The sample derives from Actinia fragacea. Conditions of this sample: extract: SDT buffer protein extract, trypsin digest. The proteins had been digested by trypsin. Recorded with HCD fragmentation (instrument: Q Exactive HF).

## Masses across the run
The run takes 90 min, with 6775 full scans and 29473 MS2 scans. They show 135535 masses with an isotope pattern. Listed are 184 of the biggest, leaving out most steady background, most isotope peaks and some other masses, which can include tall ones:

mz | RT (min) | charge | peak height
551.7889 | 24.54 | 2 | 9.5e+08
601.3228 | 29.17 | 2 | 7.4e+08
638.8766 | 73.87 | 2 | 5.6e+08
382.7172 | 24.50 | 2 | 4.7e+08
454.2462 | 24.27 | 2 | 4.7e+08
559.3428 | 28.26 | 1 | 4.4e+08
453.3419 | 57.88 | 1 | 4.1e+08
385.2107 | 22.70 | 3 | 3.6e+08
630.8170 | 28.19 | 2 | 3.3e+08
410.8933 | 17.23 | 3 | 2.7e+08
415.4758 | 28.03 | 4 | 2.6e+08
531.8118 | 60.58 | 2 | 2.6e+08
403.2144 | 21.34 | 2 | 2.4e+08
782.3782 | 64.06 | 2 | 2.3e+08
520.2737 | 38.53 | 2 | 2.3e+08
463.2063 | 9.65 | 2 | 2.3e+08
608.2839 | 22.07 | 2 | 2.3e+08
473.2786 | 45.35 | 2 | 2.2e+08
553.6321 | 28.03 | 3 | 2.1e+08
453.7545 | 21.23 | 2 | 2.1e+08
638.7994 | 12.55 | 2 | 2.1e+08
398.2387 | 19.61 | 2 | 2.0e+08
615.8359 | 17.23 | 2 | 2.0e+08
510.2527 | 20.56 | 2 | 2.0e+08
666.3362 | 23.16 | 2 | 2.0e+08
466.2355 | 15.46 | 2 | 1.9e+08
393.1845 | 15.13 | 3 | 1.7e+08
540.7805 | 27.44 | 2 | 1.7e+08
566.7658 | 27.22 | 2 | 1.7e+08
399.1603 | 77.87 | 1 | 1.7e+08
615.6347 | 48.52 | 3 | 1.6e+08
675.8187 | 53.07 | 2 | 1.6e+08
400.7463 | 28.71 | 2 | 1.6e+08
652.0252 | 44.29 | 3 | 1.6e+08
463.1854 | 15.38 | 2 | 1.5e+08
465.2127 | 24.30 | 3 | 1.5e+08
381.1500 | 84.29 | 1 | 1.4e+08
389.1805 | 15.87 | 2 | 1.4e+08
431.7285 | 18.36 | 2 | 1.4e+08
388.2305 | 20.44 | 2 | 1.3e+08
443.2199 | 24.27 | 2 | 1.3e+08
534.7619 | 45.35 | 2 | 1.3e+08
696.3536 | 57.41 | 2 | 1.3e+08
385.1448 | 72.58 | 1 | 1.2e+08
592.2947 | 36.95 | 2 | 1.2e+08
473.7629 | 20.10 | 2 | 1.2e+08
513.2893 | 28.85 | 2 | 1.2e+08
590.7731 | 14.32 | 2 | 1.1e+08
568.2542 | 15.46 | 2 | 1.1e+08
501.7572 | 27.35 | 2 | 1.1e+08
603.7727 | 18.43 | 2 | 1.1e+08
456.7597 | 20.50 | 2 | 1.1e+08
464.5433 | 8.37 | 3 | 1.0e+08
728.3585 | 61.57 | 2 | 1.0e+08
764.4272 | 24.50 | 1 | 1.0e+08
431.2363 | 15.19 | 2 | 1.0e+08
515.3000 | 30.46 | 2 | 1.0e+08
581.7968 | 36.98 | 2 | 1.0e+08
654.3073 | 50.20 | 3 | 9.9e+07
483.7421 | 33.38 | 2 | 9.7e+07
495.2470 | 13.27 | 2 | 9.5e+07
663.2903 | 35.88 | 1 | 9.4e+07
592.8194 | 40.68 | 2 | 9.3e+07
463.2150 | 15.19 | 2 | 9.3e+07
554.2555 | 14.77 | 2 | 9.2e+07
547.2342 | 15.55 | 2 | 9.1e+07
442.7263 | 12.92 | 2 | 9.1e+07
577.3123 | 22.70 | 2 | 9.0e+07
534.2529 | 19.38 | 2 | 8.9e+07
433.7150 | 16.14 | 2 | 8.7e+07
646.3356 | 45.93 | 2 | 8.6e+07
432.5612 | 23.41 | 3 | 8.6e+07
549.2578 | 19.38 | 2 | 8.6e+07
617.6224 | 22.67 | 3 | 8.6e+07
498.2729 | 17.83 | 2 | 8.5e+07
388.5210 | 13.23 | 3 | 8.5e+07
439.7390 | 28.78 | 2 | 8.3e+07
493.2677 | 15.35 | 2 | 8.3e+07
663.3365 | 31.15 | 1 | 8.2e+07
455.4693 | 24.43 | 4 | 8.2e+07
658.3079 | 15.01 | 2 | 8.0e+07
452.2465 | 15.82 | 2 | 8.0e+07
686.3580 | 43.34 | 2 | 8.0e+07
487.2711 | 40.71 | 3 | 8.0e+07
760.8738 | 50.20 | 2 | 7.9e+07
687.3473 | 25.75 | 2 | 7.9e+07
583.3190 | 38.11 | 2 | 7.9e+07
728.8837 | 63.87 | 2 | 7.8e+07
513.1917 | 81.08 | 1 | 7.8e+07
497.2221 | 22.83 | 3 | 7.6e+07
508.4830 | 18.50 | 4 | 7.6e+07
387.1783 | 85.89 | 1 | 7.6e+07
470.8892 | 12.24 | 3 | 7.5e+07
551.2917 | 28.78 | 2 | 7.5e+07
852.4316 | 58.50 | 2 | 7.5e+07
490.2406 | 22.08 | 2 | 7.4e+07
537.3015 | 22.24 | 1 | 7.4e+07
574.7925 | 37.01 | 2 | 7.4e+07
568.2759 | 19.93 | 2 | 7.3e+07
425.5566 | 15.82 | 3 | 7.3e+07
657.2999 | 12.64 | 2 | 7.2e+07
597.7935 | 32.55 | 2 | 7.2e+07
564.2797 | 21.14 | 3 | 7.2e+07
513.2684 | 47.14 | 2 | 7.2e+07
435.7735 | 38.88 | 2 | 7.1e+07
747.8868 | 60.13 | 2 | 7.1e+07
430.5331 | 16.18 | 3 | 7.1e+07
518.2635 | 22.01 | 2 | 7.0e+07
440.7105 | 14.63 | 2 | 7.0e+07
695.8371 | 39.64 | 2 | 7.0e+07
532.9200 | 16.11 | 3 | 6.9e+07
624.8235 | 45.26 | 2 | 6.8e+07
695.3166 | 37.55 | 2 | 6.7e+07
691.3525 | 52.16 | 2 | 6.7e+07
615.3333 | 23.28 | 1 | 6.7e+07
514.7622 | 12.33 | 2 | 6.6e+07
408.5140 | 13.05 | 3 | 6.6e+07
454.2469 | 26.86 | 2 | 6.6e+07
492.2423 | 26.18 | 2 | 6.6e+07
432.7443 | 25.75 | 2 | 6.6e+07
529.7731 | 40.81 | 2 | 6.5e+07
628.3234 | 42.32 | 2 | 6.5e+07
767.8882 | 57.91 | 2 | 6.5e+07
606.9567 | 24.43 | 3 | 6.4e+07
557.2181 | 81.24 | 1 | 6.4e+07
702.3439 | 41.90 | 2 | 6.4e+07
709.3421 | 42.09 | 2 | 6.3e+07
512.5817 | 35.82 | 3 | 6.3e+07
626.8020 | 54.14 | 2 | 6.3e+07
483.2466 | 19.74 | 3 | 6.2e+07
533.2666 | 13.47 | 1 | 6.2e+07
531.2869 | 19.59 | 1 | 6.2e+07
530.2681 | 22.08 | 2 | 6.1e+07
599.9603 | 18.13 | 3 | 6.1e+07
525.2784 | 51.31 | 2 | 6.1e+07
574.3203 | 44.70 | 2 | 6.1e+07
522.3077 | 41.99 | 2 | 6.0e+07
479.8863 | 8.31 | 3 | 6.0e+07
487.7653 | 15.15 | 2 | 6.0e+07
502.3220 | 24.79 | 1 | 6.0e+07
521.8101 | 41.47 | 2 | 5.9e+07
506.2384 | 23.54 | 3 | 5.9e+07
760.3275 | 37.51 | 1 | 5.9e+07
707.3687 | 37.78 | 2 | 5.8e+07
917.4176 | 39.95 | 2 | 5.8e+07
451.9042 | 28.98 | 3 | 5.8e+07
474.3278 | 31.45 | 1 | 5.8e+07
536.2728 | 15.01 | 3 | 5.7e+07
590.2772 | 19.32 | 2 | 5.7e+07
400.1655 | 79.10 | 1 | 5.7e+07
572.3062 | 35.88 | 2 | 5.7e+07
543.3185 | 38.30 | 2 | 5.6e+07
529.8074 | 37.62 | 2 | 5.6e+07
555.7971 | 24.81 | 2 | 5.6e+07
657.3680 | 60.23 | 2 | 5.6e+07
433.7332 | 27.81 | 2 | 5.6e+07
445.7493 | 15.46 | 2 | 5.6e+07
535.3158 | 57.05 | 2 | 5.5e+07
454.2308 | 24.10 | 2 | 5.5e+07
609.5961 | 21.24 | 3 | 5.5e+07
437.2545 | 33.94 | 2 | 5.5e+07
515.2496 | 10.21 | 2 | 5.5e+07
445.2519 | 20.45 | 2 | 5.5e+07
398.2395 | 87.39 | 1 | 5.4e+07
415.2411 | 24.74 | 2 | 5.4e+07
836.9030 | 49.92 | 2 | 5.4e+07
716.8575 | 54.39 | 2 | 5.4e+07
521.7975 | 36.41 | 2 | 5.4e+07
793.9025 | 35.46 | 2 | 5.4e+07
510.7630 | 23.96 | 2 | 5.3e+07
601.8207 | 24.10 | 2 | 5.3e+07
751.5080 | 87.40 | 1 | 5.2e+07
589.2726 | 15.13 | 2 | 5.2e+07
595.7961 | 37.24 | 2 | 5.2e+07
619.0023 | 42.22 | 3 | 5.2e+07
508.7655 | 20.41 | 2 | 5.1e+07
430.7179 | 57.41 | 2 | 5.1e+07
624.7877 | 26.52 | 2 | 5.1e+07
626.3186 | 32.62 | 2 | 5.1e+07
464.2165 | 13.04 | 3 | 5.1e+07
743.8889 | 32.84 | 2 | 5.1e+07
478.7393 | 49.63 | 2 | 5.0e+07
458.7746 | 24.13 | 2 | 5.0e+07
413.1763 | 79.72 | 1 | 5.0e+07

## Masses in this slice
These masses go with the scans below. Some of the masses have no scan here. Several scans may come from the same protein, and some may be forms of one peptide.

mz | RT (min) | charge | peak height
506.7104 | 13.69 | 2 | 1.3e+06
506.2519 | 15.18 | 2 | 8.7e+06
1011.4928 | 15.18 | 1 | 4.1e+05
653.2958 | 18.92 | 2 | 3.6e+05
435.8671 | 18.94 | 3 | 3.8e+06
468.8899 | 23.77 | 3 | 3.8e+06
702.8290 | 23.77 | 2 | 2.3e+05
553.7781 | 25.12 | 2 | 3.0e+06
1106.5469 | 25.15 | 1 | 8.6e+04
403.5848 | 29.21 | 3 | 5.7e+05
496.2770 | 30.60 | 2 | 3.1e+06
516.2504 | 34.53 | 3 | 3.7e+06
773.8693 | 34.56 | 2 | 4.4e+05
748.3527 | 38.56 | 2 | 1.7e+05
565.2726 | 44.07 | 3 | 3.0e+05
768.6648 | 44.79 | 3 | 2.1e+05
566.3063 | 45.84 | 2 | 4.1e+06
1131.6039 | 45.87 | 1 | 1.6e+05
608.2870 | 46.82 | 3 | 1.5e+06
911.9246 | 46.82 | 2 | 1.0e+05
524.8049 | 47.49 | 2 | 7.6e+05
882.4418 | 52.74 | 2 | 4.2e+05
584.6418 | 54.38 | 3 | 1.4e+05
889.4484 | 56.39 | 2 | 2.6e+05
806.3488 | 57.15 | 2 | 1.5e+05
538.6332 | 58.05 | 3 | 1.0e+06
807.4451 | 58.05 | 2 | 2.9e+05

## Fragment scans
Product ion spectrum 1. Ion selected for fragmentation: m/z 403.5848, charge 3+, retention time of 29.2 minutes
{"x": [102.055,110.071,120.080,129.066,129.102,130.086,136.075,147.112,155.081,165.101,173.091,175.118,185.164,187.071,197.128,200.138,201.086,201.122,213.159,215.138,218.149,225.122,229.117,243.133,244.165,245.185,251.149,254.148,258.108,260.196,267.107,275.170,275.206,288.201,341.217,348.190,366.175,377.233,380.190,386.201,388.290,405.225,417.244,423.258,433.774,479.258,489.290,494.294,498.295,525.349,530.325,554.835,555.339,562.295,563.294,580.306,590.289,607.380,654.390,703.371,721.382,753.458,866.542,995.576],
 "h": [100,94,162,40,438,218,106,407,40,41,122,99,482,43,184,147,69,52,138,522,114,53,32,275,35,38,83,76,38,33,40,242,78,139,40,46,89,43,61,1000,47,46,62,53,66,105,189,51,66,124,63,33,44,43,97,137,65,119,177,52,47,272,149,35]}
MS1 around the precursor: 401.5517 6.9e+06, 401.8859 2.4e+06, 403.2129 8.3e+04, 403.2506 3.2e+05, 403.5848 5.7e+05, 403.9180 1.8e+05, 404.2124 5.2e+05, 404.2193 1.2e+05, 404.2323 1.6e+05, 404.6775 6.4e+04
Possible identities:
1. VLEIVEHLKK picked at isotope +1 0.99
Protein: Uncharacterized protein LOC116301762 (LOC116301762, A0A6P8IJX0, Actinia tenebrosa)
What each peak is: 147.112: y1+; 275.206: y2+; 388.290: y3+; 525.349: y4+; 654.390: y5+; 753.458: y6+; 377.233: y6++; 866.542: y7+; 433.774: y7++; 995.576: y8+; 498.295: y8++; 554.835: y9++; 213.159: b2+; 129.102: y1-H2O+; 130.086: y1-NH3+; 489.290: y8-H2O++; 185.164: a2+; 366.175: internal VEH; 380.190: internal EHL; 479.258: internal IVEH; 102.055: immonium E; 110.071: immonium H; 555.339: y9++ iso1

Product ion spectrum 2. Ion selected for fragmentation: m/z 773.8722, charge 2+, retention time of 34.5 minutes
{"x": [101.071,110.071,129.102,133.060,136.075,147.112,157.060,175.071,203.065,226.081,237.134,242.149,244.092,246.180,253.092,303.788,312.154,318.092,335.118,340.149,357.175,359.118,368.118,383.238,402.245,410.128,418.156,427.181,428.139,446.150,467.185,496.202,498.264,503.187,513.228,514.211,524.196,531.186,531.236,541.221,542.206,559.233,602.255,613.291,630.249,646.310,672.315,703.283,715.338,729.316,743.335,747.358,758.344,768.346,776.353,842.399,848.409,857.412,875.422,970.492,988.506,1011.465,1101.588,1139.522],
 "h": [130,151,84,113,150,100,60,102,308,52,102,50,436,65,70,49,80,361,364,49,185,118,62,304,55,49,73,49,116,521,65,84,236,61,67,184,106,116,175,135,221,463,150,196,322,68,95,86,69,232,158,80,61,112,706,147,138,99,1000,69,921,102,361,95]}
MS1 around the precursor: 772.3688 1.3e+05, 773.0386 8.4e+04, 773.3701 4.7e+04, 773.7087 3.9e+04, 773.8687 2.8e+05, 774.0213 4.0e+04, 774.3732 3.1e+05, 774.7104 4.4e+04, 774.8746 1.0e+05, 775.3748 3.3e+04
Possible identities:
1. SDDQLIVYDDHVK 0.99
Protein: Uncharacterized protein LOC116301762 (LOC116301762, A0A6P8IJX0, Actinia tenebrosa)
What each peak is: 147.112: y1+; 246.180: y2+; 383.238: y3+; 498.264: y4+; 613.291: y5+; 776.353: y6+; 875.422: y7+; 988.506: y8+; 1101.588: y9+; 203.065: b2+; 318.092: b3+; 446.150: b4+; 559.233: b5+; 672.315: b6+; 129.102: y1-H2O+; 758.344: y6-H2O+; 857.412: y7-H2O+; 970.492: y8-H2O+; 428.139: b4-H2O+; 541.221: b5-H2O+; 542.206: b5-NH3+; 175.071: a2+; 418.156: a4+; 531.236: a5+; 237.134: internal HV; 242.149: internal QL; 244.092: internal DQ; 253.092: internal DH; 357.175: internal DQL; 359.118: internal DDQ; 368.118: internal DDH; 467.185: internal DDHV; 101.071: immonium Q; 110.071: immonium H; 136.075: immonium Y

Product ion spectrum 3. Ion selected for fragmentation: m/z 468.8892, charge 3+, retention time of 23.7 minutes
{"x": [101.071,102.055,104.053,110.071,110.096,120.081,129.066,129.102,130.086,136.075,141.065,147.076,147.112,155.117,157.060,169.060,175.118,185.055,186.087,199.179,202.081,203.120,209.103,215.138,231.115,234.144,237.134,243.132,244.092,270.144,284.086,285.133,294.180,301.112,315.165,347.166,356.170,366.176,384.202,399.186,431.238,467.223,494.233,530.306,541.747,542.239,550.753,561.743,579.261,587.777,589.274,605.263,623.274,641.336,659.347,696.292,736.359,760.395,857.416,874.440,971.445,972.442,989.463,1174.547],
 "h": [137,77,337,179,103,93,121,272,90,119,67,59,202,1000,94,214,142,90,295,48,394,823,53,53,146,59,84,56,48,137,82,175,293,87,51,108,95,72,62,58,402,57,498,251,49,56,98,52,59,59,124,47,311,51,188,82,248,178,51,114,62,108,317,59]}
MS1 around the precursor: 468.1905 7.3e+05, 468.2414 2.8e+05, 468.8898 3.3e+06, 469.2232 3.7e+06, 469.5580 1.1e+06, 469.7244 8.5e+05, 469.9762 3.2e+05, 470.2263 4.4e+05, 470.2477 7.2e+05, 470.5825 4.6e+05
Possible identities:
1. VMGQDNTEVHFK 0.99
Protein: Small ubiquitin-related modifier (LOC116302933, A0A6P8IMG7, Actinia tenebrosa)
What each peak is: 147.112: y1+; 294.180: y2+; 431.238: y3+; 530.306: y4+; 659.347: y5+; 760.395: y6+; 874.440: y7+; 989.463: y8+; 1174.547: y10+; 587.777: y10++; 231.115: b2+; 129.102: y1-H2O+; 130.086: y1-NH3+; 641.336: y5-H2O+; 857.416: y7-NH3+; 971.445: y8-H2O+; 972.442: y8-NH3+; 550.753: y9-NH3++; 579.261: y10-NH3++; 203.120: a2+; 186.087: internal GQ; 237.134: internal VH; 244.092: internal QD; 285.133: internal HF; 301.112: internal GQD; 366.176: internal EVH; 384.202: internal VHF; 467.223: internal TEVH; 101.071: immonium Q; 102.055: immonium E; 104.053: immonium M; 110.071: immonium H; 120.081: immonium F

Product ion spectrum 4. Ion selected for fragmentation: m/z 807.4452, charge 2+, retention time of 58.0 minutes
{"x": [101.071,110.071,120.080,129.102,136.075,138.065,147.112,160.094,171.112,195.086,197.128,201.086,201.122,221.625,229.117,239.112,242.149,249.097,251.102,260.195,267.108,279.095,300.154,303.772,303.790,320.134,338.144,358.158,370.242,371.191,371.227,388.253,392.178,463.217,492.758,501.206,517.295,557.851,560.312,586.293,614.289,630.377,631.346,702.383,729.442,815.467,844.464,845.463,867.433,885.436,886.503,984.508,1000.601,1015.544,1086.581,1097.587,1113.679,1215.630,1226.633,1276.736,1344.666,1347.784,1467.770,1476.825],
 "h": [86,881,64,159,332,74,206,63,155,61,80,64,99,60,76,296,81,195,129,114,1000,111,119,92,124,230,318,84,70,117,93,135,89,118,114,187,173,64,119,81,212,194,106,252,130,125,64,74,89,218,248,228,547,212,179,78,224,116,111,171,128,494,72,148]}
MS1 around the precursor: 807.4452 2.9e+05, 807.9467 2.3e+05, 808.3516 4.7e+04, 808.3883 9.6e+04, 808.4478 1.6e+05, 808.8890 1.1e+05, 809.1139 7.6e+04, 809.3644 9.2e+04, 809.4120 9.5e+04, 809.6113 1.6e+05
Possible identities:
1. HEVYLGTIALEQLK 0.99
Protein: a variant or close relative of Uncharacterized protein LOC116301762 (LOC116301762, A0A6P8IJX0, Actinia tenebrosa)
What each peak is: 147.112: y1+; 260.195: y2+; 388.253: y3+; 517.295: y4+; 630.377: y5+; 1347.784: y12+; 1476.825: y13+; 267.108: b2+; 984.508: b9+; 492.758: b9++; 1097.587: b10+; 1226.633: b11+; 1467.770: b13+; 129.102: y1-H2O+; 370.242: y3-H2O+; 371.227: y3-NH3+; 249.097: b2-H2O+; 239.112: a2+; 171.112: internal LG; 201.122: internal EV-CO; 229.117: internal EV; 242.149: internal QL; 371.191: internal LEQ; 392.178: internal EVY; 101.071: immonium Q; 110.071: immonium H; 136.075: immonium Y

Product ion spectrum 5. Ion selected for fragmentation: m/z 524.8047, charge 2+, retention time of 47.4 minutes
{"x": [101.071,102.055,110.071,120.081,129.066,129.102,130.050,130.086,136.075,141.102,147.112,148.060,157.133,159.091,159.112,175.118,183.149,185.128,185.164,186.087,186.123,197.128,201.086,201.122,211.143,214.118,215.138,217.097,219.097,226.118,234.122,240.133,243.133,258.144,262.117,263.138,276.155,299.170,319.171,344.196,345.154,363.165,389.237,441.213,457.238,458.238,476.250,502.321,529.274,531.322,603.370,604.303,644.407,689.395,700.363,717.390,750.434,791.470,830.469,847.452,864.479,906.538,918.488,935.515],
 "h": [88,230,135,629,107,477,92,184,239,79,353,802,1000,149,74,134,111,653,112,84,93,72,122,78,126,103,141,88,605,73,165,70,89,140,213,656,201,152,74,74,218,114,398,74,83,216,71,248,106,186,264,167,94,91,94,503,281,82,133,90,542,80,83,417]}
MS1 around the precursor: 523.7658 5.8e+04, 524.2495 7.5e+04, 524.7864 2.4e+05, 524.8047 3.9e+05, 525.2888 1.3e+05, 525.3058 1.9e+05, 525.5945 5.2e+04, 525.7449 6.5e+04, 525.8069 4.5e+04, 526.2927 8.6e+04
Possible identities:
1. LANFTILEK 0.99
Protein: Uncharacterized protein LOC116301762 (LOC116301762, A0A6P8IJX0, Actinia tenebrosa)
What each peak is: 147.112: y1+; 276.155: y2+; 389.237: y3+; 502.321: y4+; 603.370: y5+; 750.434: y6+; 864.479: y7+; 935.515: y8+; 185.128: b2+; 299.170: b3+; 129.102: y1-H2O+; 130.086: y1-NH3+; 258.144: y2-H2O+; 847.452: y7-NH3+; 918.488: y8-NH3+; 529.274: b5-H2O+; 157.133: a2+; 186.087: internal AN; 197.128: internal TI-H2O; 215.138: internal TI; 234.122: internal NF-CO; 243.133: internal LE; 262.117: internal NF; 345.154: internal NFT-H2O; 363.165: internal NFT; 476.250: internal NFTI; 102.055: immonium E; 120.081: immonium F

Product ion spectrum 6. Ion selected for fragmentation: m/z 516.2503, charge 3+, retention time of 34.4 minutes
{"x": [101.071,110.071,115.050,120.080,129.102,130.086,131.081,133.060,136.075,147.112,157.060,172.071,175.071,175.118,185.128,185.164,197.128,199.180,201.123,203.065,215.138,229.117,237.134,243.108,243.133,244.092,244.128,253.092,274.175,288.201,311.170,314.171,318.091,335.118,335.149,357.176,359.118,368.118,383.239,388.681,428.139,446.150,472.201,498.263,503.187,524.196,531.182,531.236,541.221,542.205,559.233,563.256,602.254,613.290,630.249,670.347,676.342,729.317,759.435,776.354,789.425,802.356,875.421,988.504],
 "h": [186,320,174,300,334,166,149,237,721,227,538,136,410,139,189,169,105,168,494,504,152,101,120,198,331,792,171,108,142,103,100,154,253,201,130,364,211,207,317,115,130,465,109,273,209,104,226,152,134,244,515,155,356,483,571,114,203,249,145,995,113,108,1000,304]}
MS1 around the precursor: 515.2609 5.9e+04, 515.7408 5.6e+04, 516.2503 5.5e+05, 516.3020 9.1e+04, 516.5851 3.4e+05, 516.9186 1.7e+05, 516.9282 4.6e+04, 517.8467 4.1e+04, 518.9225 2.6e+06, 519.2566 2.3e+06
Same neutral mass as scan 2, at another charge and at about the same time. Recurring here: that scan's b5+, y1+, y3+, y4+, y5+, y6+, y7+ and y8+.
Possible identities:
1. SDDQLIVYDDHVK 0.99
Protein: Uncharacterized protein LOC116301762 (LOC116301762, A0A6P8IJX0, Actinia tenebrosa)
What each peak is: 147.112: y1+; 383.239: y3+; 498.263: y4+; 613.290: y5+; 776.354: y6+; 388.681: y6++; 875.421: y7+; 988.504: y8+; 203.065: b2+; 318.091: b3+; 446.150: b4+; 559.233: b5+; 129.102: y1-H2O+; 130.086: y1-NH3+; 428.139: b4-H2O+; 541.221: b5-H2O+; 542.205: b5-NH3+; 175.071: a2+; 531.236: a5+; 237.134: internal HV; 244.092: internal DQ; 253.092: internal DH; 357.176: internal DQL; 359.118: internal DDQ; 368.118: internal DDH; 472.201: internal DDQL; 531.182: internal YDDH; 101.071: immonium Q; 110.071: immonium H; 136.075: immonium Y

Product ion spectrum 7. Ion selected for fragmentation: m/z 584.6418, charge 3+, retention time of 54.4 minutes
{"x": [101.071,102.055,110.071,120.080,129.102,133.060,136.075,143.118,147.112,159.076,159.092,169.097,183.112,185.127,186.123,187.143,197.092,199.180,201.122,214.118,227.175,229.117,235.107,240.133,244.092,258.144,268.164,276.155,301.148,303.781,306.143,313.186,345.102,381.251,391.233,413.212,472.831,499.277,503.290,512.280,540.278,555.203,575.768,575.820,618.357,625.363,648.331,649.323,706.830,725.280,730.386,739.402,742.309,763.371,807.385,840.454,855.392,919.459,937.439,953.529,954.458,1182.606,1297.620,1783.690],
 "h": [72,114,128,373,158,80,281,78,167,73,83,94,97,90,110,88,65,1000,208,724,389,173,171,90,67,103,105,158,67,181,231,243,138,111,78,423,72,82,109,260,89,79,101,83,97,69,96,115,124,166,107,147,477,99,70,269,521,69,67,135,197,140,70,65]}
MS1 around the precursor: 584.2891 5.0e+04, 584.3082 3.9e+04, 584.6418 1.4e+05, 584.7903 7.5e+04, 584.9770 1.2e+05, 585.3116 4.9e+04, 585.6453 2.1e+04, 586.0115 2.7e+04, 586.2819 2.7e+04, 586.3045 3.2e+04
Possible identities:
1. LILDDGGDLTNIVHEK 0.99
Protein: Adenosylhomocysteinase (LOC116299112, A0A6P8I4X0, Actinia tenebrosa)
What each peak is: 147.112: y1+; 276.155: y2+; 413.212: y3+; 512.280: y4+; 625.363: y5+; 313.186: y5++; 739.402: y6+; 840.454: y7+; 953.529: y8+; 1182.606: y11+; 1297.620: y12+; 649.323: y12++; 706.830: y13++; 763.371: y14++; 227.175: b2+; 129.102: y1-H2O+; 258.144: y2-H2O+; 199.180: a2+; 345.102: internal DDGG; 102.055: immonium E; 110.071: immonium H

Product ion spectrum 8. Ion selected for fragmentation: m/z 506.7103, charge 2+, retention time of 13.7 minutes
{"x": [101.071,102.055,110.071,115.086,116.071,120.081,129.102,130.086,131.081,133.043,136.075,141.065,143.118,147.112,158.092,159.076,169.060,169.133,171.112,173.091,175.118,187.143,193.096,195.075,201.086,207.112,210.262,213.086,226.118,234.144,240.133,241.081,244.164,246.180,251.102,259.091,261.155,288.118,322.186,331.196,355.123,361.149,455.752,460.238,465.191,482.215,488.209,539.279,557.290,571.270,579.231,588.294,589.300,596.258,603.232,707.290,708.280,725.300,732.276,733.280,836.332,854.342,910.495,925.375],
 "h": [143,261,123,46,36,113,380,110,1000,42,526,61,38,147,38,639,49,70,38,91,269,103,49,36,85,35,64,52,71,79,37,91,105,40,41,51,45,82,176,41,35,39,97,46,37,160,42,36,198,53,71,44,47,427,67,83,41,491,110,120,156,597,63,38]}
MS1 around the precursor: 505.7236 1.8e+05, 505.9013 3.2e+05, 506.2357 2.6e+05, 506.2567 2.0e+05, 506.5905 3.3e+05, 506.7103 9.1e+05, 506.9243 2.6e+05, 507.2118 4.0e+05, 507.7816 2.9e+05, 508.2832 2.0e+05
Possible identities:
1. SAEENC(+57.02)FR 0.99
Protein: Uncharacterized protein LOC116301762 (LOC116301762, A0A6P8IJX0, Actinia tenebrosa)
What each peak is: 175.118: y1+; 322.186: y2+; 482.215: y3+; 596.258: y4+; 725.300: y5+; 854.342: y6+; 925.375: y7+; 159.076: b2+; 288.118: b3+; 158.092: y1-NH3+; 465.191: y3-NH3+; 579.231: y4-NH3+; 707.290: y5-H2O+; 708.280: y5-NH3+; 836.332: y6-H2O+; 141.065: b2-H2O+; 131.081: a2+; 173.091: internal AE-CO; 201.086: internal AE; 241.081: internal EE-H2O; 259.091: internal EE; 102.055: immonium E; 120.081: immonium F; 133.043: immonium C(cam)

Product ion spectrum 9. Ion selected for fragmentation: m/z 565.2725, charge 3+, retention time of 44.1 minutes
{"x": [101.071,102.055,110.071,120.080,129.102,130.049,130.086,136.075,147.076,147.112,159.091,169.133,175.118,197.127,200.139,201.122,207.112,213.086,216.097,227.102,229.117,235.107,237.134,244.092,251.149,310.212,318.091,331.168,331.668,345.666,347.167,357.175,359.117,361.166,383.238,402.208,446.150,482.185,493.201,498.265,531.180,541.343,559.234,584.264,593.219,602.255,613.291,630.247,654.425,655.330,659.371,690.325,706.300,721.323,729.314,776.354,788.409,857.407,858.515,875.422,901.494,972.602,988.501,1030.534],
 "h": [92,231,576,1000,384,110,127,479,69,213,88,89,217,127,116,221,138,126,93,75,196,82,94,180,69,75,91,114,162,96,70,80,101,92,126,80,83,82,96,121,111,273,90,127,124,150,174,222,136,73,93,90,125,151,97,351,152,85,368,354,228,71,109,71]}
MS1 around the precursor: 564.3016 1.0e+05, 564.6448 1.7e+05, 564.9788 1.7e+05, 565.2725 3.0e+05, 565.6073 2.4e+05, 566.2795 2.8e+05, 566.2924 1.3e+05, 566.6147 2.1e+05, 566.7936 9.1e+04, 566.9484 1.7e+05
Against scan 2, this peptide measures about 147.07 Da heavier. Recurring here: that scan's y1+, y3+, y4+, y5+, y6+, y7+ and y8+. Moved by the same mass: that scan's b4+ to 593.219 (b5+ here), b5+ to 706.300 (b6+ here).
Possible identities:
1. FSDDQLIVYDDHVK 0.99
Protein: Uncharacterized protein LOC116301762 (LOC116301762, A0A6P8IJX0, Actinia tenebrosa)
What each peak is: 147.112: y1+; 383.238: y3+; 498.265: y4+; 613.291: y5+; 776.354: y6+; 875.422: y7+; 988.501: y8+; 235.107: b2+; 593.219: b5+; 706.300: b6+; 129.102: y1-H2O+; 130.086: y1-NH3+; 857.407: y7-H2O+; 207.112: a2+; 318.091: internal SDD; 357.175: internal DQL; 359.117: internal DDQ; 446.150: internal SDDQ; 531.180: internal YDDH; 101.071: immonium Q; 110.071: immonium H; 120.080: immonium F; 136.075: immonium Y

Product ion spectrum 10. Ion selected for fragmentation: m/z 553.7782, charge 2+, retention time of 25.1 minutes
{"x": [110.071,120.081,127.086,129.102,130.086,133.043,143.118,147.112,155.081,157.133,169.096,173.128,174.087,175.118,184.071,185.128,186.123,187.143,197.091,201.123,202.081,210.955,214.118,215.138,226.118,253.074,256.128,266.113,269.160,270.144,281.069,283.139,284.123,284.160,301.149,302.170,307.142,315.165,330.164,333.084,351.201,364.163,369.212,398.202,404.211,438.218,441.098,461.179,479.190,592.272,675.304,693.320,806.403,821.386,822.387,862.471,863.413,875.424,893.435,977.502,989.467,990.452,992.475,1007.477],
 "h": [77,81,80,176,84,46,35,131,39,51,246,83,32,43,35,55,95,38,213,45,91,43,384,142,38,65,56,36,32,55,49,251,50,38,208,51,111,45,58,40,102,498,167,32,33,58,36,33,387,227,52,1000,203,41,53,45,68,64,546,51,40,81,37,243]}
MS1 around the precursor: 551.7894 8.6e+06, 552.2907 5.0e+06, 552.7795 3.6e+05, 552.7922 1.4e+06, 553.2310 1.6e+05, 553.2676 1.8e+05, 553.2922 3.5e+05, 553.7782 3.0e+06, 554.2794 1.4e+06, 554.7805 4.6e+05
Possible identities:
1. VNSITLDGC(+57.02)K 0.99
Protein: Adenylyl cyclase-associated protein (LOC116292297, A0A6P8HGA7, Actinia tenebrosa)
What each peak is: 147.112: y1+; 307.142: y2+; 364.163: y3+; 479.190: y4+; 592.272: y5+; 693.320: y6+; 806.403: y7+; 893.435: y8+; 1007.477: y9+; 214.118: b2+; 301.149: b3+; 129.102: y1-H2O+; 130.086: y1-NH3+; 461.179: y4-H2O+; 675.304: y6-H2O+; 875.424: y8-H2O+; 438.218: y8-H2O++; 989.467: y9-H2O+; 990.452: y9-NH3+; 197.091: b2-NH3+; 283.139: b3-H2O+; 284.123: b3-NH3+; 186.123: a2+; 173.128: internal SI-CO; 174.087: internal NS-CO; 184.071: internal NS-H2O; 187.143: internal IT-CO; 201.123: internal SI; 202.081: internal NS; 215.138: internal IT; 284.160: internal SIT-H2O; 302.170: internal SIT; 315.165: internal NSI; 330.164: internal TLD; 333.084: internal DGC(+57.02); 133.043: immonium C(cam)

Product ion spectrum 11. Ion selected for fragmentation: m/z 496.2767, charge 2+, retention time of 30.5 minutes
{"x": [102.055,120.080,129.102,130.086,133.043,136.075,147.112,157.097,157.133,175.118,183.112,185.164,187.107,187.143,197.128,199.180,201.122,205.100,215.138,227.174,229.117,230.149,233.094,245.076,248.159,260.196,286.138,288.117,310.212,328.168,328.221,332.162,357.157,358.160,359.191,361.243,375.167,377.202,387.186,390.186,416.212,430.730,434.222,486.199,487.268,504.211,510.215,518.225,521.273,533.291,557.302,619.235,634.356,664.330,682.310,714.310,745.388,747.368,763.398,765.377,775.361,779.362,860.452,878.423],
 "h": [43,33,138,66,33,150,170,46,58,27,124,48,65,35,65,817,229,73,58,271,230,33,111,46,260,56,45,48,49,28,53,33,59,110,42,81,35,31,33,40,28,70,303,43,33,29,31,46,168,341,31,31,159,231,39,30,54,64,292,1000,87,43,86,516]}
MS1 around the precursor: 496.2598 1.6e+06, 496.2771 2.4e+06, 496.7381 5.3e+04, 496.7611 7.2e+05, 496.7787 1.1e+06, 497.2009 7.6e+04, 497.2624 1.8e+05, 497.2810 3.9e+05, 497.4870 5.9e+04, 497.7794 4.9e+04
Possible identities:
1. ILTMVGETK 0.99
Protein: Uncharacterized protein LOC116301762 (LOC116301762, A0A6P8IJX0, Actinia tenebrosa)
What each peak is: 147.112: y1+; 248.159: y2+; 377.202: y3+; 434.222: y4+; 533.291: y5+; 664.330: y6+; 765.377: y7+; 227.174: b2+; 328.221: b3+; 129.102: y1-H2O+; 130.086: y1-NH3+; 230.149: y2-H2O+; 359.191: y3-H2O+; 416.212: y4-H2O+; 747.368: y7-H2O+; 860.452: y8-H2O+; 430.730: y8-H2O++; 310.212: b3-H2O+; 199.180: a2+; 487.268: p-H2O++; 157.097: internal VG; 187.143: internal LT-CO; 197.128: internal LT-H2O; 205.100: internal TM-CO; 215.138: internal LT; 233.094: internal TM; 286.138: internal VGE; 288.117: internal GET; 332.162: internal TMV; 387.186: internal VGET; 102.055: immonium E

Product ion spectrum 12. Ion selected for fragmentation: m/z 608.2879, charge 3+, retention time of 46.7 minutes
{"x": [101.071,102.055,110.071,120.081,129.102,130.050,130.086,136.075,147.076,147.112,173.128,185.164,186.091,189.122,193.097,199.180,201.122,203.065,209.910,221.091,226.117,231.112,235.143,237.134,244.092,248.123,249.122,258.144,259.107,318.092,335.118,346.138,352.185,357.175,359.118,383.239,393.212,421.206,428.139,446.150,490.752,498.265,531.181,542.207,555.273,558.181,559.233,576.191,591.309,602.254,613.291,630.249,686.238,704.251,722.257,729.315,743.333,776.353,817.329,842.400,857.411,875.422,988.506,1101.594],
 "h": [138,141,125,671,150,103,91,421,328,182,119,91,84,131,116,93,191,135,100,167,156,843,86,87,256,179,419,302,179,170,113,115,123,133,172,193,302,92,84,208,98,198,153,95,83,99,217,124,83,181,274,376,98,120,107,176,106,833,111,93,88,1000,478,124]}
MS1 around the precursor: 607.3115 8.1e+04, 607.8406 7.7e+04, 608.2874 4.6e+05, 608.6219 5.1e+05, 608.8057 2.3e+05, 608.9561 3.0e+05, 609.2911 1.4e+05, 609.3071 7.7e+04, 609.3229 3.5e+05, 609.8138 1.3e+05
Compared with scan 9, this peptide measures about 129.05 Da heavier. Shared peaks include that scan's y1+, y3+, y4+, y5+, y6+, y7+ and y8+. Shifted by that mass: that scan's b5+ to 722.257 (b6+ here).
Possible identities:
1. EFSDDQLIVYDDHVK 0.99
Protein: Uncharacterized protein LOC116301762 (LOC116301762, A0A6P8IJX0, Actinia tenebrosa)
What each peak is: 147.112: y1+; 383.239: y3+; 498.265: y4+; 613.291: y5+; 776.353: y6+; 875.422: y7+; 988.506: y8+; 1101.594: y9+; 722.257: b6+; 129.102: y1-H2O+; 130.086: y1-NH3+; 857.411: y7-H2O+; 259.107: b2-H2O+; 346.138: b3-H2O+; 576.191: b5-H2O+; 704.251: b6-H2O+; 817.329: b7-H2O+; 102.055: a1+; 249.122: a2+; 203.065: internal SD; 237.134: internal HV; 244.092: internal DQ; 318.092: internal SDD; 357.175: internal DQL; 359.118: internal DDQ; 446.150: internal SDDQ; 531.181: internal YDDH; 101.071: immonium Q; 110.071: immonium H; 120.081: immonium F; 136.075: immonium Y

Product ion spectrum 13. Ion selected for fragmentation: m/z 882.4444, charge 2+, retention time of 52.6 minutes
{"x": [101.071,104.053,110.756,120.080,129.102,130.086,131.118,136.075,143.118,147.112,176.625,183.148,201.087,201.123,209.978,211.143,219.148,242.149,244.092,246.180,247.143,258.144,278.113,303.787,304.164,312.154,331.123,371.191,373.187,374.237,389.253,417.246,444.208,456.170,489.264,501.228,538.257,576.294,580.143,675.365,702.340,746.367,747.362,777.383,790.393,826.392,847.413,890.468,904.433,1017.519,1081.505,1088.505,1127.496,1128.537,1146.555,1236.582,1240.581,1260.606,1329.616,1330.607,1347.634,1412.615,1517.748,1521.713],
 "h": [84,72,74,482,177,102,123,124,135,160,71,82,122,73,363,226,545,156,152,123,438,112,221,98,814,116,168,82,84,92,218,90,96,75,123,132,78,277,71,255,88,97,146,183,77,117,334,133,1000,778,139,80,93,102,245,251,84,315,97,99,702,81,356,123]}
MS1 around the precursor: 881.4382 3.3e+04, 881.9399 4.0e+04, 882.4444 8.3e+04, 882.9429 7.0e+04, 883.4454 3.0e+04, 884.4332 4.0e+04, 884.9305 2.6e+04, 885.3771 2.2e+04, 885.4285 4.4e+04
Possible identities:
1. FVGLSNELGGDVSDQVK 0.99
Protein: Adenylyl cyclase-associated protein (LOC116292297, A0A6P8HGA7, Actinia tenebrosa)
What each peak is: 147.112: y1+; 246.180: y2+; 374.237: y3+; 489.264: y4+; 576.294: y5+; 675.365: y6+; 790.393: y7+; 847.413: y8+; 904.433: y9+; 1017.519: y10+; 1146.555: y11+; 1260.606: y12+; 1347.634: y13+; 1517.748: y15+; 247.143: b2+; 304.164: b3+; 417.246: b4+; 747.362: b7+; 129.102: y1-H2O+; 130.086: y1-NH3+; 444.208: y9-NH3++; 1128.537: y11-H2O+; 1329.616: y13-H2O+; 1330.607: y13-NH3+; 219.148: a2+; 389.253: a4+; 201.123: internal LS; 244.092: internal NE; 258.144: internal GLS; 331.123: internal SNE; 101.071: immonium Q; 120.080: immonium F

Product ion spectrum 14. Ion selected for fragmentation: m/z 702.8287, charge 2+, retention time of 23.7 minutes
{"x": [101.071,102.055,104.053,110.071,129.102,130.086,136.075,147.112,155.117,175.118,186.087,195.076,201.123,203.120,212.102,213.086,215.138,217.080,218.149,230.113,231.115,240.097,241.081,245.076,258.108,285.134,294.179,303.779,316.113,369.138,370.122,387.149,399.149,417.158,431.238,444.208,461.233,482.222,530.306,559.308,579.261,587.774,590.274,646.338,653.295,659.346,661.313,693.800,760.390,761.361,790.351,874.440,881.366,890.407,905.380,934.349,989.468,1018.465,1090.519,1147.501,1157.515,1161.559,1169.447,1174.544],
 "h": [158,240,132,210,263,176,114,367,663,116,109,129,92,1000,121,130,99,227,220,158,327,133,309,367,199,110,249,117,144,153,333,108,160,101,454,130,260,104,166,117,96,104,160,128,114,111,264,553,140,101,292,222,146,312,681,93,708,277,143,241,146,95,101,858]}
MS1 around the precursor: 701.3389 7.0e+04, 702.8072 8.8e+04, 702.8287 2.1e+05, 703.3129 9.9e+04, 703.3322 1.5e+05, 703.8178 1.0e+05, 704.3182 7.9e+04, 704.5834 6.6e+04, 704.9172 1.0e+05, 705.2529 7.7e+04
The same neutral mass as scan 3, at another charge and at about the same time. Recurring here: scan 3's y3+, y4+, y5+, y6+, y7+, y8+, y10+ and y10++.
Possible identities:
1. VMGQDNTEVHFK 0.99
Protein: Small ubiquitin-related modifier (LOC116302933, A0A6P8IMG7, Actinia tenebrosa)
What each peak is: 147.112: y1+; 294.179: y2+; 431.238: y3+; 530.306: y4+; 659.346: y5+; 760.390: y6+; 874.440: y7+; 989.468: y8+; 1174.544: y10+; 587.774: y10++; 653.295: y11++; 231.115: b2+; 129.102: y1-H2O+; 130.086: y1-NH3+; 1157.515: y10-NH3+; 579.261: y10-NH3++; 203.120: a2+; 444.208: internal NTEV; 101.071: immonium Q; 102.055: immonium E; 104.053: immonium M; 110.071: immonium H

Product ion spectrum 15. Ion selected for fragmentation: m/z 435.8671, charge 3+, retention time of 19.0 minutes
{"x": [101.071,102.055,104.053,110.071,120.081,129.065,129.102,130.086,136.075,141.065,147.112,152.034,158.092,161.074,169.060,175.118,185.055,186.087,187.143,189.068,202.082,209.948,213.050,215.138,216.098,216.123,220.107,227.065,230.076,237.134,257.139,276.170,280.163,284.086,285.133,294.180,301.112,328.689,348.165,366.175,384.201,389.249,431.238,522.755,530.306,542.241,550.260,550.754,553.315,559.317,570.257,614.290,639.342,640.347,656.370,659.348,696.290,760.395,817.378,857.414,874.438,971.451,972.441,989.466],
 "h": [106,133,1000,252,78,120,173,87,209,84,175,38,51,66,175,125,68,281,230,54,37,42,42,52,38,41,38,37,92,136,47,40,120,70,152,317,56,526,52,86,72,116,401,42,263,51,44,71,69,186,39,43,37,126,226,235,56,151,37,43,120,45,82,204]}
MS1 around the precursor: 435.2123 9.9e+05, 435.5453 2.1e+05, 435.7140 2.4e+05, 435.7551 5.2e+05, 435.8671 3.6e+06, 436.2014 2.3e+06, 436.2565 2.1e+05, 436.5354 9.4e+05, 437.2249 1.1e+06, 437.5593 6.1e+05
Against scan 14, this peptide measures about 99.06 Da lighter. Recurring here: that scan's y1+, y2+, y3+, y4+, y5+, y6+, y7+ and y8+.
Possible identities:
1. MGQDNTEVHFK 0.99
Protein: Small ubiquitin-related modifier (LOC116302933, A0A6P8IMG7, Actinia tenebrosa)
What each peak is: 147.112: y1+; 294.180: y2+; 431.238: y3+; 216.123: y3++; 530.306: y4+; 659.348: y5+; 760.395: y6+; 874.438: y7+; 989.466: y8+; 189.068: b2+; 129.102: y1-H2O+; 130.086: y1-NH3+; 276.170: y2-H2O+; 857.414: y7-NH3+; 971.451: y8-H2O+; 972.441: y8-NH3+; 550.260: y9-H2O++; 550.754: y9-NH3++; 161.074: a2+; 158.092: internal GQ-CO; 186.087: internal GQ; 202.082: internal DN-CO; 216.098: internal NT; 230.076: internal DN; 237.134: internal VH; 257.139: internal HF-CO; 285.133: internal HF; 301.112: internal GQD; 348.165: internal EVH-H2O; 366.175: internal EVH; 384.201: internal VHF; 101.071: immonium Q; 102.055: immonium E; 104.053: immonium M; 110.071: immonium H; 120.081: immonium F

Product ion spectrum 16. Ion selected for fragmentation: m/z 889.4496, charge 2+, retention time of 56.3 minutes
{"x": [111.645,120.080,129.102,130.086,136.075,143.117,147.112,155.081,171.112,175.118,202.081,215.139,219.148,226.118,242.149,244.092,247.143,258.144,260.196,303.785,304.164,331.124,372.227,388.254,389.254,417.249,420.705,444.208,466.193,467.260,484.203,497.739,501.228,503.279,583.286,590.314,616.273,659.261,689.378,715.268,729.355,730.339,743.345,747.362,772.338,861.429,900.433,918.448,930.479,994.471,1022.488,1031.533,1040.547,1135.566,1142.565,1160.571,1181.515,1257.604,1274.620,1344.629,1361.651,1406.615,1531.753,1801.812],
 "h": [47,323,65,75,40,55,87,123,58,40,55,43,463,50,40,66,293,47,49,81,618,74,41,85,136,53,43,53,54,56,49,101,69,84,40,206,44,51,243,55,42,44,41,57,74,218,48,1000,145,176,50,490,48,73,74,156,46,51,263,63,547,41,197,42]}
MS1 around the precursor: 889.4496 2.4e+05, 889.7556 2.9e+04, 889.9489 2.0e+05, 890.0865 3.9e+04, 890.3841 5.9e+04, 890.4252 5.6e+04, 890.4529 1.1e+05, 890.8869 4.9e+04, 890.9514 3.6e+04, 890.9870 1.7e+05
Possible identities: not identified

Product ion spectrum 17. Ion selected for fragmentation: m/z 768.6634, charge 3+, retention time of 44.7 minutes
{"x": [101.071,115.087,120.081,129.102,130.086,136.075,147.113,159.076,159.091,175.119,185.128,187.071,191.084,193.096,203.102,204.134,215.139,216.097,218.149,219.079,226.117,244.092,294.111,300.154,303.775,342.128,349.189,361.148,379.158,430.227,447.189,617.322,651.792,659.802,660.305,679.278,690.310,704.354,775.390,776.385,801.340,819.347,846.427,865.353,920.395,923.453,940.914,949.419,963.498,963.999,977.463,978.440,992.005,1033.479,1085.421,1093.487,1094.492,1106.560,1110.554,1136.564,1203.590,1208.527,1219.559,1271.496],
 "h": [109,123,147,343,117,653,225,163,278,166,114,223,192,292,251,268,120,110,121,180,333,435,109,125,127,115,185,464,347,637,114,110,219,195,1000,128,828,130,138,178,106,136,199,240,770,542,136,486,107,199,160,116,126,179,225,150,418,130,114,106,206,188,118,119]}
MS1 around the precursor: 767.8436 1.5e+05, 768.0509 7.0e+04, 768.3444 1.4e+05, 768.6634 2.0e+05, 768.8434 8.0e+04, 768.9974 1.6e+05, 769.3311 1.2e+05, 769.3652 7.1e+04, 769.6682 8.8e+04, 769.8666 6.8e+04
Possible identities:
1. ADGYPDGHSGQWITEPDEMAK 0.99
Protein: Uncharacterized protein LOC116301762 (LOC116301762, A0A6P8IJX0, Actinia tenebrosa)
What each peak is: 147.113: y1+; 218.149: y2+; 349.189: y3+; 690.310: y6+; 819.347: y7+; 920.395: y8+; 1033.479: y9+; 1219.559: y10+; 949.419: y17++; 187.071: b2+; 244.092: b3+; 1085.421: b11+; 1271.496: b12+; 129.102: y1-H2O+; 130.086: y1-NH3+; 801.340: y7-H2O+; 940.914: y17-NH3++; 159.076: a2+; 216.097: a3+; 342.128: internal EPD; 101.071: immonium Q; 136.075: immonium Y; 159.091: immonium W

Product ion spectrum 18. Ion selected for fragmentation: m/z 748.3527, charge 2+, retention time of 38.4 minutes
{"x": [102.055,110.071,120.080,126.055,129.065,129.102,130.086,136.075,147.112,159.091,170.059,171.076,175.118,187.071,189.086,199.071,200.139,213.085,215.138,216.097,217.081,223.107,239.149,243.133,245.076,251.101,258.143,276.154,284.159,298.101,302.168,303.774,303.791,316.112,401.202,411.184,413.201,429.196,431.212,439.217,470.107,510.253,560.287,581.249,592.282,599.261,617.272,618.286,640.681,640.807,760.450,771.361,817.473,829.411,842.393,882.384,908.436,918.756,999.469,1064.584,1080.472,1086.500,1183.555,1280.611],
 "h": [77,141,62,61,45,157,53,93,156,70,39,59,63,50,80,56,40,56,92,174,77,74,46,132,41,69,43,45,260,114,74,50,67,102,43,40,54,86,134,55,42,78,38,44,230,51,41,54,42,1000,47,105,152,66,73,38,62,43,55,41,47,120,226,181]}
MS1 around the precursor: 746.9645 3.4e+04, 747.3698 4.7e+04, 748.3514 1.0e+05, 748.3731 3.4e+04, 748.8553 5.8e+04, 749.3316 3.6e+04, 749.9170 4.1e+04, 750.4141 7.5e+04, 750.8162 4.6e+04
Possible identities:
1. TNPPSVENFAYEK 0.99
Protein: 15-oxoprostaglandin 13-reductase (LOC116302321, A0A6P8IL17, Actinia tenebrosa)
What each peak is: 147.112: y1+; 276.154: y2+; 439.217: y3+; 510.253: y4+; 771.361: y6+; 999.469: y8+; 1086.500: y9+; 1183.555: y10+; 592.282: y10++; 1280.611: y11+; 640.807: y11++; 216.097: b2+; 129.102: y1-H2O+; 130.086: y1-NH3+; 258.143: y2-H2O+; 199.071: b2-NH3+; 284.159: internal PSV; 413.201: internal PSVE; 102.055: immonium E; 120.080: immonium F; 136.075: immonium Y

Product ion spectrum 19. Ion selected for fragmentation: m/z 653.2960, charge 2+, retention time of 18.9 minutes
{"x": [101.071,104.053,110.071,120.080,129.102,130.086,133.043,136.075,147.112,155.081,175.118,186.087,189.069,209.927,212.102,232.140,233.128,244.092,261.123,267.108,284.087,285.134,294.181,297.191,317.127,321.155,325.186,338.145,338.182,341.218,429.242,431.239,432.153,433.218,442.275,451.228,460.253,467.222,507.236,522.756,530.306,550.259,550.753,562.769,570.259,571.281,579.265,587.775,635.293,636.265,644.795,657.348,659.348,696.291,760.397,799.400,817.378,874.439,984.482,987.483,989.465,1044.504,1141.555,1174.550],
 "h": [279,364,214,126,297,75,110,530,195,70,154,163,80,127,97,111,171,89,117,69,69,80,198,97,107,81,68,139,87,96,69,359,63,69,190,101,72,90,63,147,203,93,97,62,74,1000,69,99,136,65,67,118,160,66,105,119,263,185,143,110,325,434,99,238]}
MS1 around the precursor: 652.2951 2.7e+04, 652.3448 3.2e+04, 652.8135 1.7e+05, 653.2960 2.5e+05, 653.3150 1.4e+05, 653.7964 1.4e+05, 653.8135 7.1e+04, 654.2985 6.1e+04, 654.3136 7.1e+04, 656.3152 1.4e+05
Same neutral mass as scan 15, in a different charge state and at about the same time. Shared peaks include that scan's y1+, y2+, y3+, y4+, y5+, y6+, y7+ and y8+.
Possible identities:
1. MGQDNTEVHFK 0.99
Protein: Small ubiquitin-related modifier (LOC116302933, A0A6P8IMG7, Actinia tenebrosa)
What each peak is: 147.112: y1+; 294.181: y2+; 431.239: y3+; 530.306: y4+; 659.348: y5+; 760.397: y6+; 874.439: y7+; 989.465: y8+; 1174.550: y10+; 587.775: y10++; 189.069: b2+; 317.127: b3+; 432.153: b4+; 129.102: y1-H2O+; 130.086: y1-NH3+; 550.259: y9-H2O++; 550.753: y9-NH3++; 579.265: y10-NH3++; 467.222: internal TEVH; 101.071: immonium Q; 104.053: immonium M; 110.071: immonium H; 120.080: immonium F

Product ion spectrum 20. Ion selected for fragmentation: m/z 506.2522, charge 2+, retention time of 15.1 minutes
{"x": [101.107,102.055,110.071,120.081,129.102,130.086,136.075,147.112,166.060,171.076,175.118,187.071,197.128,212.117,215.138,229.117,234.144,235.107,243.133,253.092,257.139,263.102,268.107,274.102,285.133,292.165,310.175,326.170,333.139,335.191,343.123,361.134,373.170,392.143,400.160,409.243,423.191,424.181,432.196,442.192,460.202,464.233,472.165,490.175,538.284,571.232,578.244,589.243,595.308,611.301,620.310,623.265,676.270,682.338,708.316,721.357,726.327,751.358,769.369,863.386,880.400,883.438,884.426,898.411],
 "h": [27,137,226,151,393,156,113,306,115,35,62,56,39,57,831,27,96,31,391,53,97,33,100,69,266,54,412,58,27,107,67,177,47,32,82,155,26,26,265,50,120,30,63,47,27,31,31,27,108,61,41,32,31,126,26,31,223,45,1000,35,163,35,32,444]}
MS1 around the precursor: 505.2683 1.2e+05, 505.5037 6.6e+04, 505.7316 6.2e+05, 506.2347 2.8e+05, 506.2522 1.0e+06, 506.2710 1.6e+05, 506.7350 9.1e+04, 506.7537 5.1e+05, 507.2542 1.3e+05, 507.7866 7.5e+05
Possible identities:
1. IESSGEVYK 0.99
Protein: Prefoldin subunit 6-like (LOC116308233, A0A6P8J478, Actinia tenebrosa)
What each peak is: 147.112: y1+; 310.175: y2+; 409.243: y3+; 538.284: y4+; 595.308: y5+; 682.338: y6+; 769.369: y7+; 898.411: y8+; 243.133: b2+; 129.102: y1-H2O+; 130.086: y1-NH3+; 292.165: y2-H2O+; 751.358: y7-H2O+; 880.400: y8-H2O+; 215.138: a2+; 187.071: internal GE; 229.117: internal EV; 274.102: internal SGE; 361.134: internal ESSG; 373.170: internal SGEV; 101.107: immonium K; 102.055: immonium E; 136.075: immonium Y

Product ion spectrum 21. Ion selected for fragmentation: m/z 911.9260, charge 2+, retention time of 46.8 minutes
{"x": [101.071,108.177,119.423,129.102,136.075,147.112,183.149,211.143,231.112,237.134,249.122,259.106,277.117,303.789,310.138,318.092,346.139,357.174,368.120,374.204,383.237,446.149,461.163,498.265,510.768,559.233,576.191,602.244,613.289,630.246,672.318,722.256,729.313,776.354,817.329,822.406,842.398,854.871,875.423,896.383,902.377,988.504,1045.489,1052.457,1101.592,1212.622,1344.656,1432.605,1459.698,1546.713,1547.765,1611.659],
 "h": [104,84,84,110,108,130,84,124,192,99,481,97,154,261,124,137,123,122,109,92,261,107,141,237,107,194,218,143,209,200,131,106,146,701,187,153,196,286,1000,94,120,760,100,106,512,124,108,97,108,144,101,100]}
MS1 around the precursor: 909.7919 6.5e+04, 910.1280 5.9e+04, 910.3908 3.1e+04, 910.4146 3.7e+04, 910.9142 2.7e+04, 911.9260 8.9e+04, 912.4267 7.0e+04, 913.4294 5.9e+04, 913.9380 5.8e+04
Same neutral mass as scan 12, at another charge and at about the same time. Shared peaks include scan 12's y1+, y3+, y4+, y5+, y6+, y7+, y8+ and y9+.
Possible identities:
1. EFSDDQLIVYDDHVK 0.99
Protein: Uncharacterized protein LOC116301762 (LOC116301762, A0A6P8IJX0, Actinia tenebrosa)
What each peak is: 147.112: y1+; 383.237: y3+; 498.265: y4+; 613.289: y5+; 776.354: y6+; 875.423: y7+; 988.504: y8+; 1101.592: y9+; 1344.656: y11+; 1459.698: y12+; 1546.713: y13+; 277.117: b2+; 722.256: b6+; 129.102: y1-H2O+; 1212.622: y10-NH3+; 259.106: b2-H2O+; 346.139: b3-H2O+; 461.163: b4-H2O+; 576.191: b5-H2O+; 817.329: b7-H2O+; 249.122: a2+; 237.134: internal HV; 318.092: internal SDD; 357.174: internal DQL; 368.120: internal DDH; 446.149: internal SDDQ; 101.071: immonium Q; 136.075: immonium Y

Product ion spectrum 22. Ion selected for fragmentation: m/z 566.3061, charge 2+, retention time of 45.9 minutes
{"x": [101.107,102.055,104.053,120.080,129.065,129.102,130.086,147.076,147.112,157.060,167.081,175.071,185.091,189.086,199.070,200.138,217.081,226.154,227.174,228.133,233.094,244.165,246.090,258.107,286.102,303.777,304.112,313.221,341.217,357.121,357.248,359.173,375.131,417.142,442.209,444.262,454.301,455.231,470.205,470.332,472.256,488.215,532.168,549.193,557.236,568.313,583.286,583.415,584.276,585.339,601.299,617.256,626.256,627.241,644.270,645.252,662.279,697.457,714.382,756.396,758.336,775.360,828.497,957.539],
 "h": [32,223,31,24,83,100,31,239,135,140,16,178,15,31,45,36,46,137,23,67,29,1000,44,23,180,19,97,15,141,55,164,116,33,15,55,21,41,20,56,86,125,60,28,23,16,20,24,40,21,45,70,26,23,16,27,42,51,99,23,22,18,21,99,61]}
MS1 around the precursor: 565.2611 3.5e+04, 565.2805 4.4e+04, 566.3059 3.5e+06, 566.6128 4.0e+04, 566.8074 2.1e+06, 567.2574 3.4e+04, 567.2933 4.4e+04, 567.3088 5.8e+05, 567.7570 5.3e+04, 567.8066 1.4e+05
Possible identities:
1. SSEMNILIPK 0.99
Protein: Adenylyl cyclase-associated protein (LOC116292297, A0A6P8HGA7, Actinia tenebrosa)
What each peak is: 147.112: y1+; 244.165: y2+; 357.248: y3+; 470.332: y4+; 583.415: y5+; 697.457: y6+; 828.497: y7+; 957.539: y8+; 175.071: b2+; 304.112: b3+; 549.193: b5+; 662.279: b6+; 775.360: b7+; 129.102: y1-H2O+; 130.086: y1-NH3+; 226.154: y2-H2O+; 157.060: b2-H2O+; 286.102: b3-H2O+; 417.142: b4-H2O+; 532.168: b5-NH3+; 644.270: b6-H2O+; 645.252: b6-NH3+; 758.336: b7-NH3+; 147.076: a2+; 189.086: internal SE-CO; 199.070: internal SE-H2O; 200.138: internal NI-CO; 217.081: internal SE; 227.174: internal IL; 228.133: internal NI; 246.090: internal MN; 341.217: internal NIL; 357.121: internal EMN-H2O; 359.173: internal MNI; 375.131: internal EMN; 454.301: internal NILI; 472.256: internal MNIL; 488.215: internal EMNI; 101.107: immonium K; 102.055: immonium E; 104.053: immonium M

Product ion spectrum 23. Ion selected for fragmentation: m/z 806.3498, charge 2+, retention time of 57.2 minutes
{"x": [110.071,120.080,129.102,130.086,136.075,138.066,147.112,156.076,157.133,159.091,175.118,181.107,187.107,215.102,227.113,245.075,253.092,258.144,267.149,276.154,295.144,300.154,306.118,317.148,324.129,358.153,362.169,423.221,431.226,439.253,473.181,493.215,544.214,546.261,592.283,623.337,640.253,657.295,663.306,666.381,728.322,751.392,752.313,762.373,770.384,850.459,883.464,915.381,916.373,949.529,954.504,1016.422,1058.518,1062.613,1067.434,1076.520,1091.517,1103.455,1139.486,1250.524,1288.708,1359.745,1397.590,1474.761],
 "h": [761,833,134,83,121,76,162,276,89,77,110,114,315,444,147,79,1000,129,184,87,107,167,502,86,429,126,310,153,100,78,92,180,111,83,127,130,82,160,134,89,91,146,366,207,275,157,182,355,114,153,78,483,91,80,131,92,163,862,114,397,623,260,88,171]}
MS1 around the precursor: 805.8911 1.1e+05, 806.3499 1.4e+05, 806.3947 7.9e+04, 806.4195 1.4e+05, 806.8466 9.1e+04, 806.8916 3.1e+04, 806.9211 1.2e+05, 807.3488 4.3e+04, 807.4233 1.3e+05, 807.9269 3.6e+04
Possible identities:
1. DVFFSTYC(+57.02)VC(+57.02)SAR 0.99
Protein: Uncharacterized protein LOC116301762 (LOC116301762, A0A6P8IJX0, Actinia tenebrosa)
What each peak is: 175.118: y1+; 493.215: y4+; 592.283: y5+; 752.313: y6+; 915.381: y7+; 1016.422: y8+; 1103.455: y9+; 1250.524: y10+; 1397.590: y11+; 215.102: b2+; 362.169: b3+; 187.107: a2+; 120.080: immonium F; 136.075: immonium Y

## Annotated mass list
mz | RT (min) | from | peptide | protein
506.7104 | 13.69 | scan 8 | SAEENC(+57.02)FR | Uncharacterized protein LOC116301762 (A0A6P8IJX0)
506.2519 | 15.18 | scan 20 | IESSGEVYK | Prefoldin subunit 6-like (A0A6P8J478)
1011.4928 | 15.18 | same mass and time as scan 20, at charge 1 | IESSGEVYK | Prefoldin subunit 6-like (A0A6P8J478)
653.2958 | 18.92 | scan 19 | MGQDNTEVHFK | Small ubiquitin-related modifier (A0A6P8IMG7)
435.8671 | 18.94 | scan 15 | MGQDNTEVHFK | Small ubiquitin-related modifier (A0A6P8IMG7)
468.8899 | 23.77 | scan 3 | VMGQDNTEVHFK | Small ubiquitin-related modifier (A0A6P8IMG7)
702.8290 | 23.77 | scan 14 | VMGQDNTEVHFK | Small ubiquitin-related modifier (A0A6P8IMG7)
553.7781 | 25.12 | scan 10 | VNSITLDGC(+57.02)K | Adenylyl cyclase-associated protein (A0A6P8HGA7)
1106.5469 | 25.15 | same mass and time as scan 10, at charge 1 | VNSITLDGC(+57.02)K | Adenylyl cyclase-associated protein (A0A6P8HGA7)
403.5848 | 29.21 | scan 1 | VLEIVEHLKK picked at isotope +1 | Uncharacterized protein LOC116301762 (A0A6P8IJX0)
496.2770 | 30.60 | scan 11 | ILTMVGETK | Uncharacterized protein LOC116301762 (A0A6P8IJX0)
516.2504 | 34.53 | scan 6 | SDDQLIVYDDHVK | Uncharacterized protein LOC116301762 (A0A6P8IJX0)
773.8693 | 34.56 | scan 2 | SDDQLIVYDDHVK | Uncharacterized protein LOC116301762 (A0A6P8IJX0)
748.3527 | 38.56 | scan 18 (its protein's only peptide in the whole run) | TNPPSVENFAYEK | 15-oxoprostaglandin 13-reductase (A0A6P8IL17) (rests on one peptide)
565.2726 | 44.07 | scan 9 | FSDDQLIVYDDHVK | Uncharacterized protein LOC116301762 (A0A6P8IJX0)
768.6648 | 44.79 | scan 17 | ADGYPDGHSGQWITEPDEMAK | Uncharacterized protein LOC116301762 (A0A6P8IJX0)
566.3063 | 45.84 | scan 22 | SSEMNILIPK | Adenylyl cyclase-associated protein (A0A6P8HGA7)
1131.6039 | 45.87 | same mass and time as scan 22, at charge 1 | SSEMNILIPK | Adenylyl cyclase-associated protein (A0A6P8HGA7)
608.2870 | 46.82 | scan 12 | EFSDDQLIVYDDHVK | Uncharacterized protein LOC116301762 (A0A6P8IJX0)
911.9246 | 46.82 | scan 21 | EFSDDQLIVYDDHVK | Uncharacterized protein LOC116301762 (A0A6P8IJX0)
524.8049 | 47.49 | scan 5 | LANFTILEK | Uncharacterized protein LOC116301762 (A0A6P8IJX0)
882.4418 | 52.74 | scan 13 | FVGLSNELGGDVSDQVK | Adenylyl cyclase-associated protein (A0A6P8HGA7)
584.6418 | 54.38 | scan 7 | LILDDGGDLTNIVHEK | Adenosylhomocysteinase (A0A6P8I4X0)
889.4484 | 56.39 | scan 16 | unlabelled | -
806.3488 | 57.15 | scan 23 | DVFFSTYC(+57.02)VC(+57.02)SAR | Uncharacterized protein LOC116301762 (A0A6P8IJX0)
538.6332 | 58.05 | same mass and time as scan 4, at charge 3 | HEVYLGTIALEQLK | a variant or close relative of Uncharacterized protein LOC116301762 (A0A6P8IJX0)
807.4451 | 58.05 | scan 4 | HEVYLGTIALEQLK | a variant or close relative of Uncharacterized protein LOC116301762 (A0A6P8IJX0)

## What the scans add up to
- Scans 1, 2, 4, 5, 6, 8, 9, 11, 12, 17, 21 and 23: 10 peptides of Uncharacterized protein LOC116301762 (LOC116301762, A0A6P8IJX0, Actinia tenebrosa) or of its close relatives.
- Scans 3, 14, 15 and 19: 2 peptides of Small ubiquitin-related modifier (LOC116302933, A0A6P8IMG7, Actinia tenebrosa). These scans cover residues 19-30 of its 91 residues.
- Scans 10, 13 and 22: 3 peptides of Adenylyl cyclase-associated protein (LOC116292297, A0A6P8HGA7, Actinia tenebrosa). These scans cover residues 50-66, 354-363 and 421-430 of its 461 residues.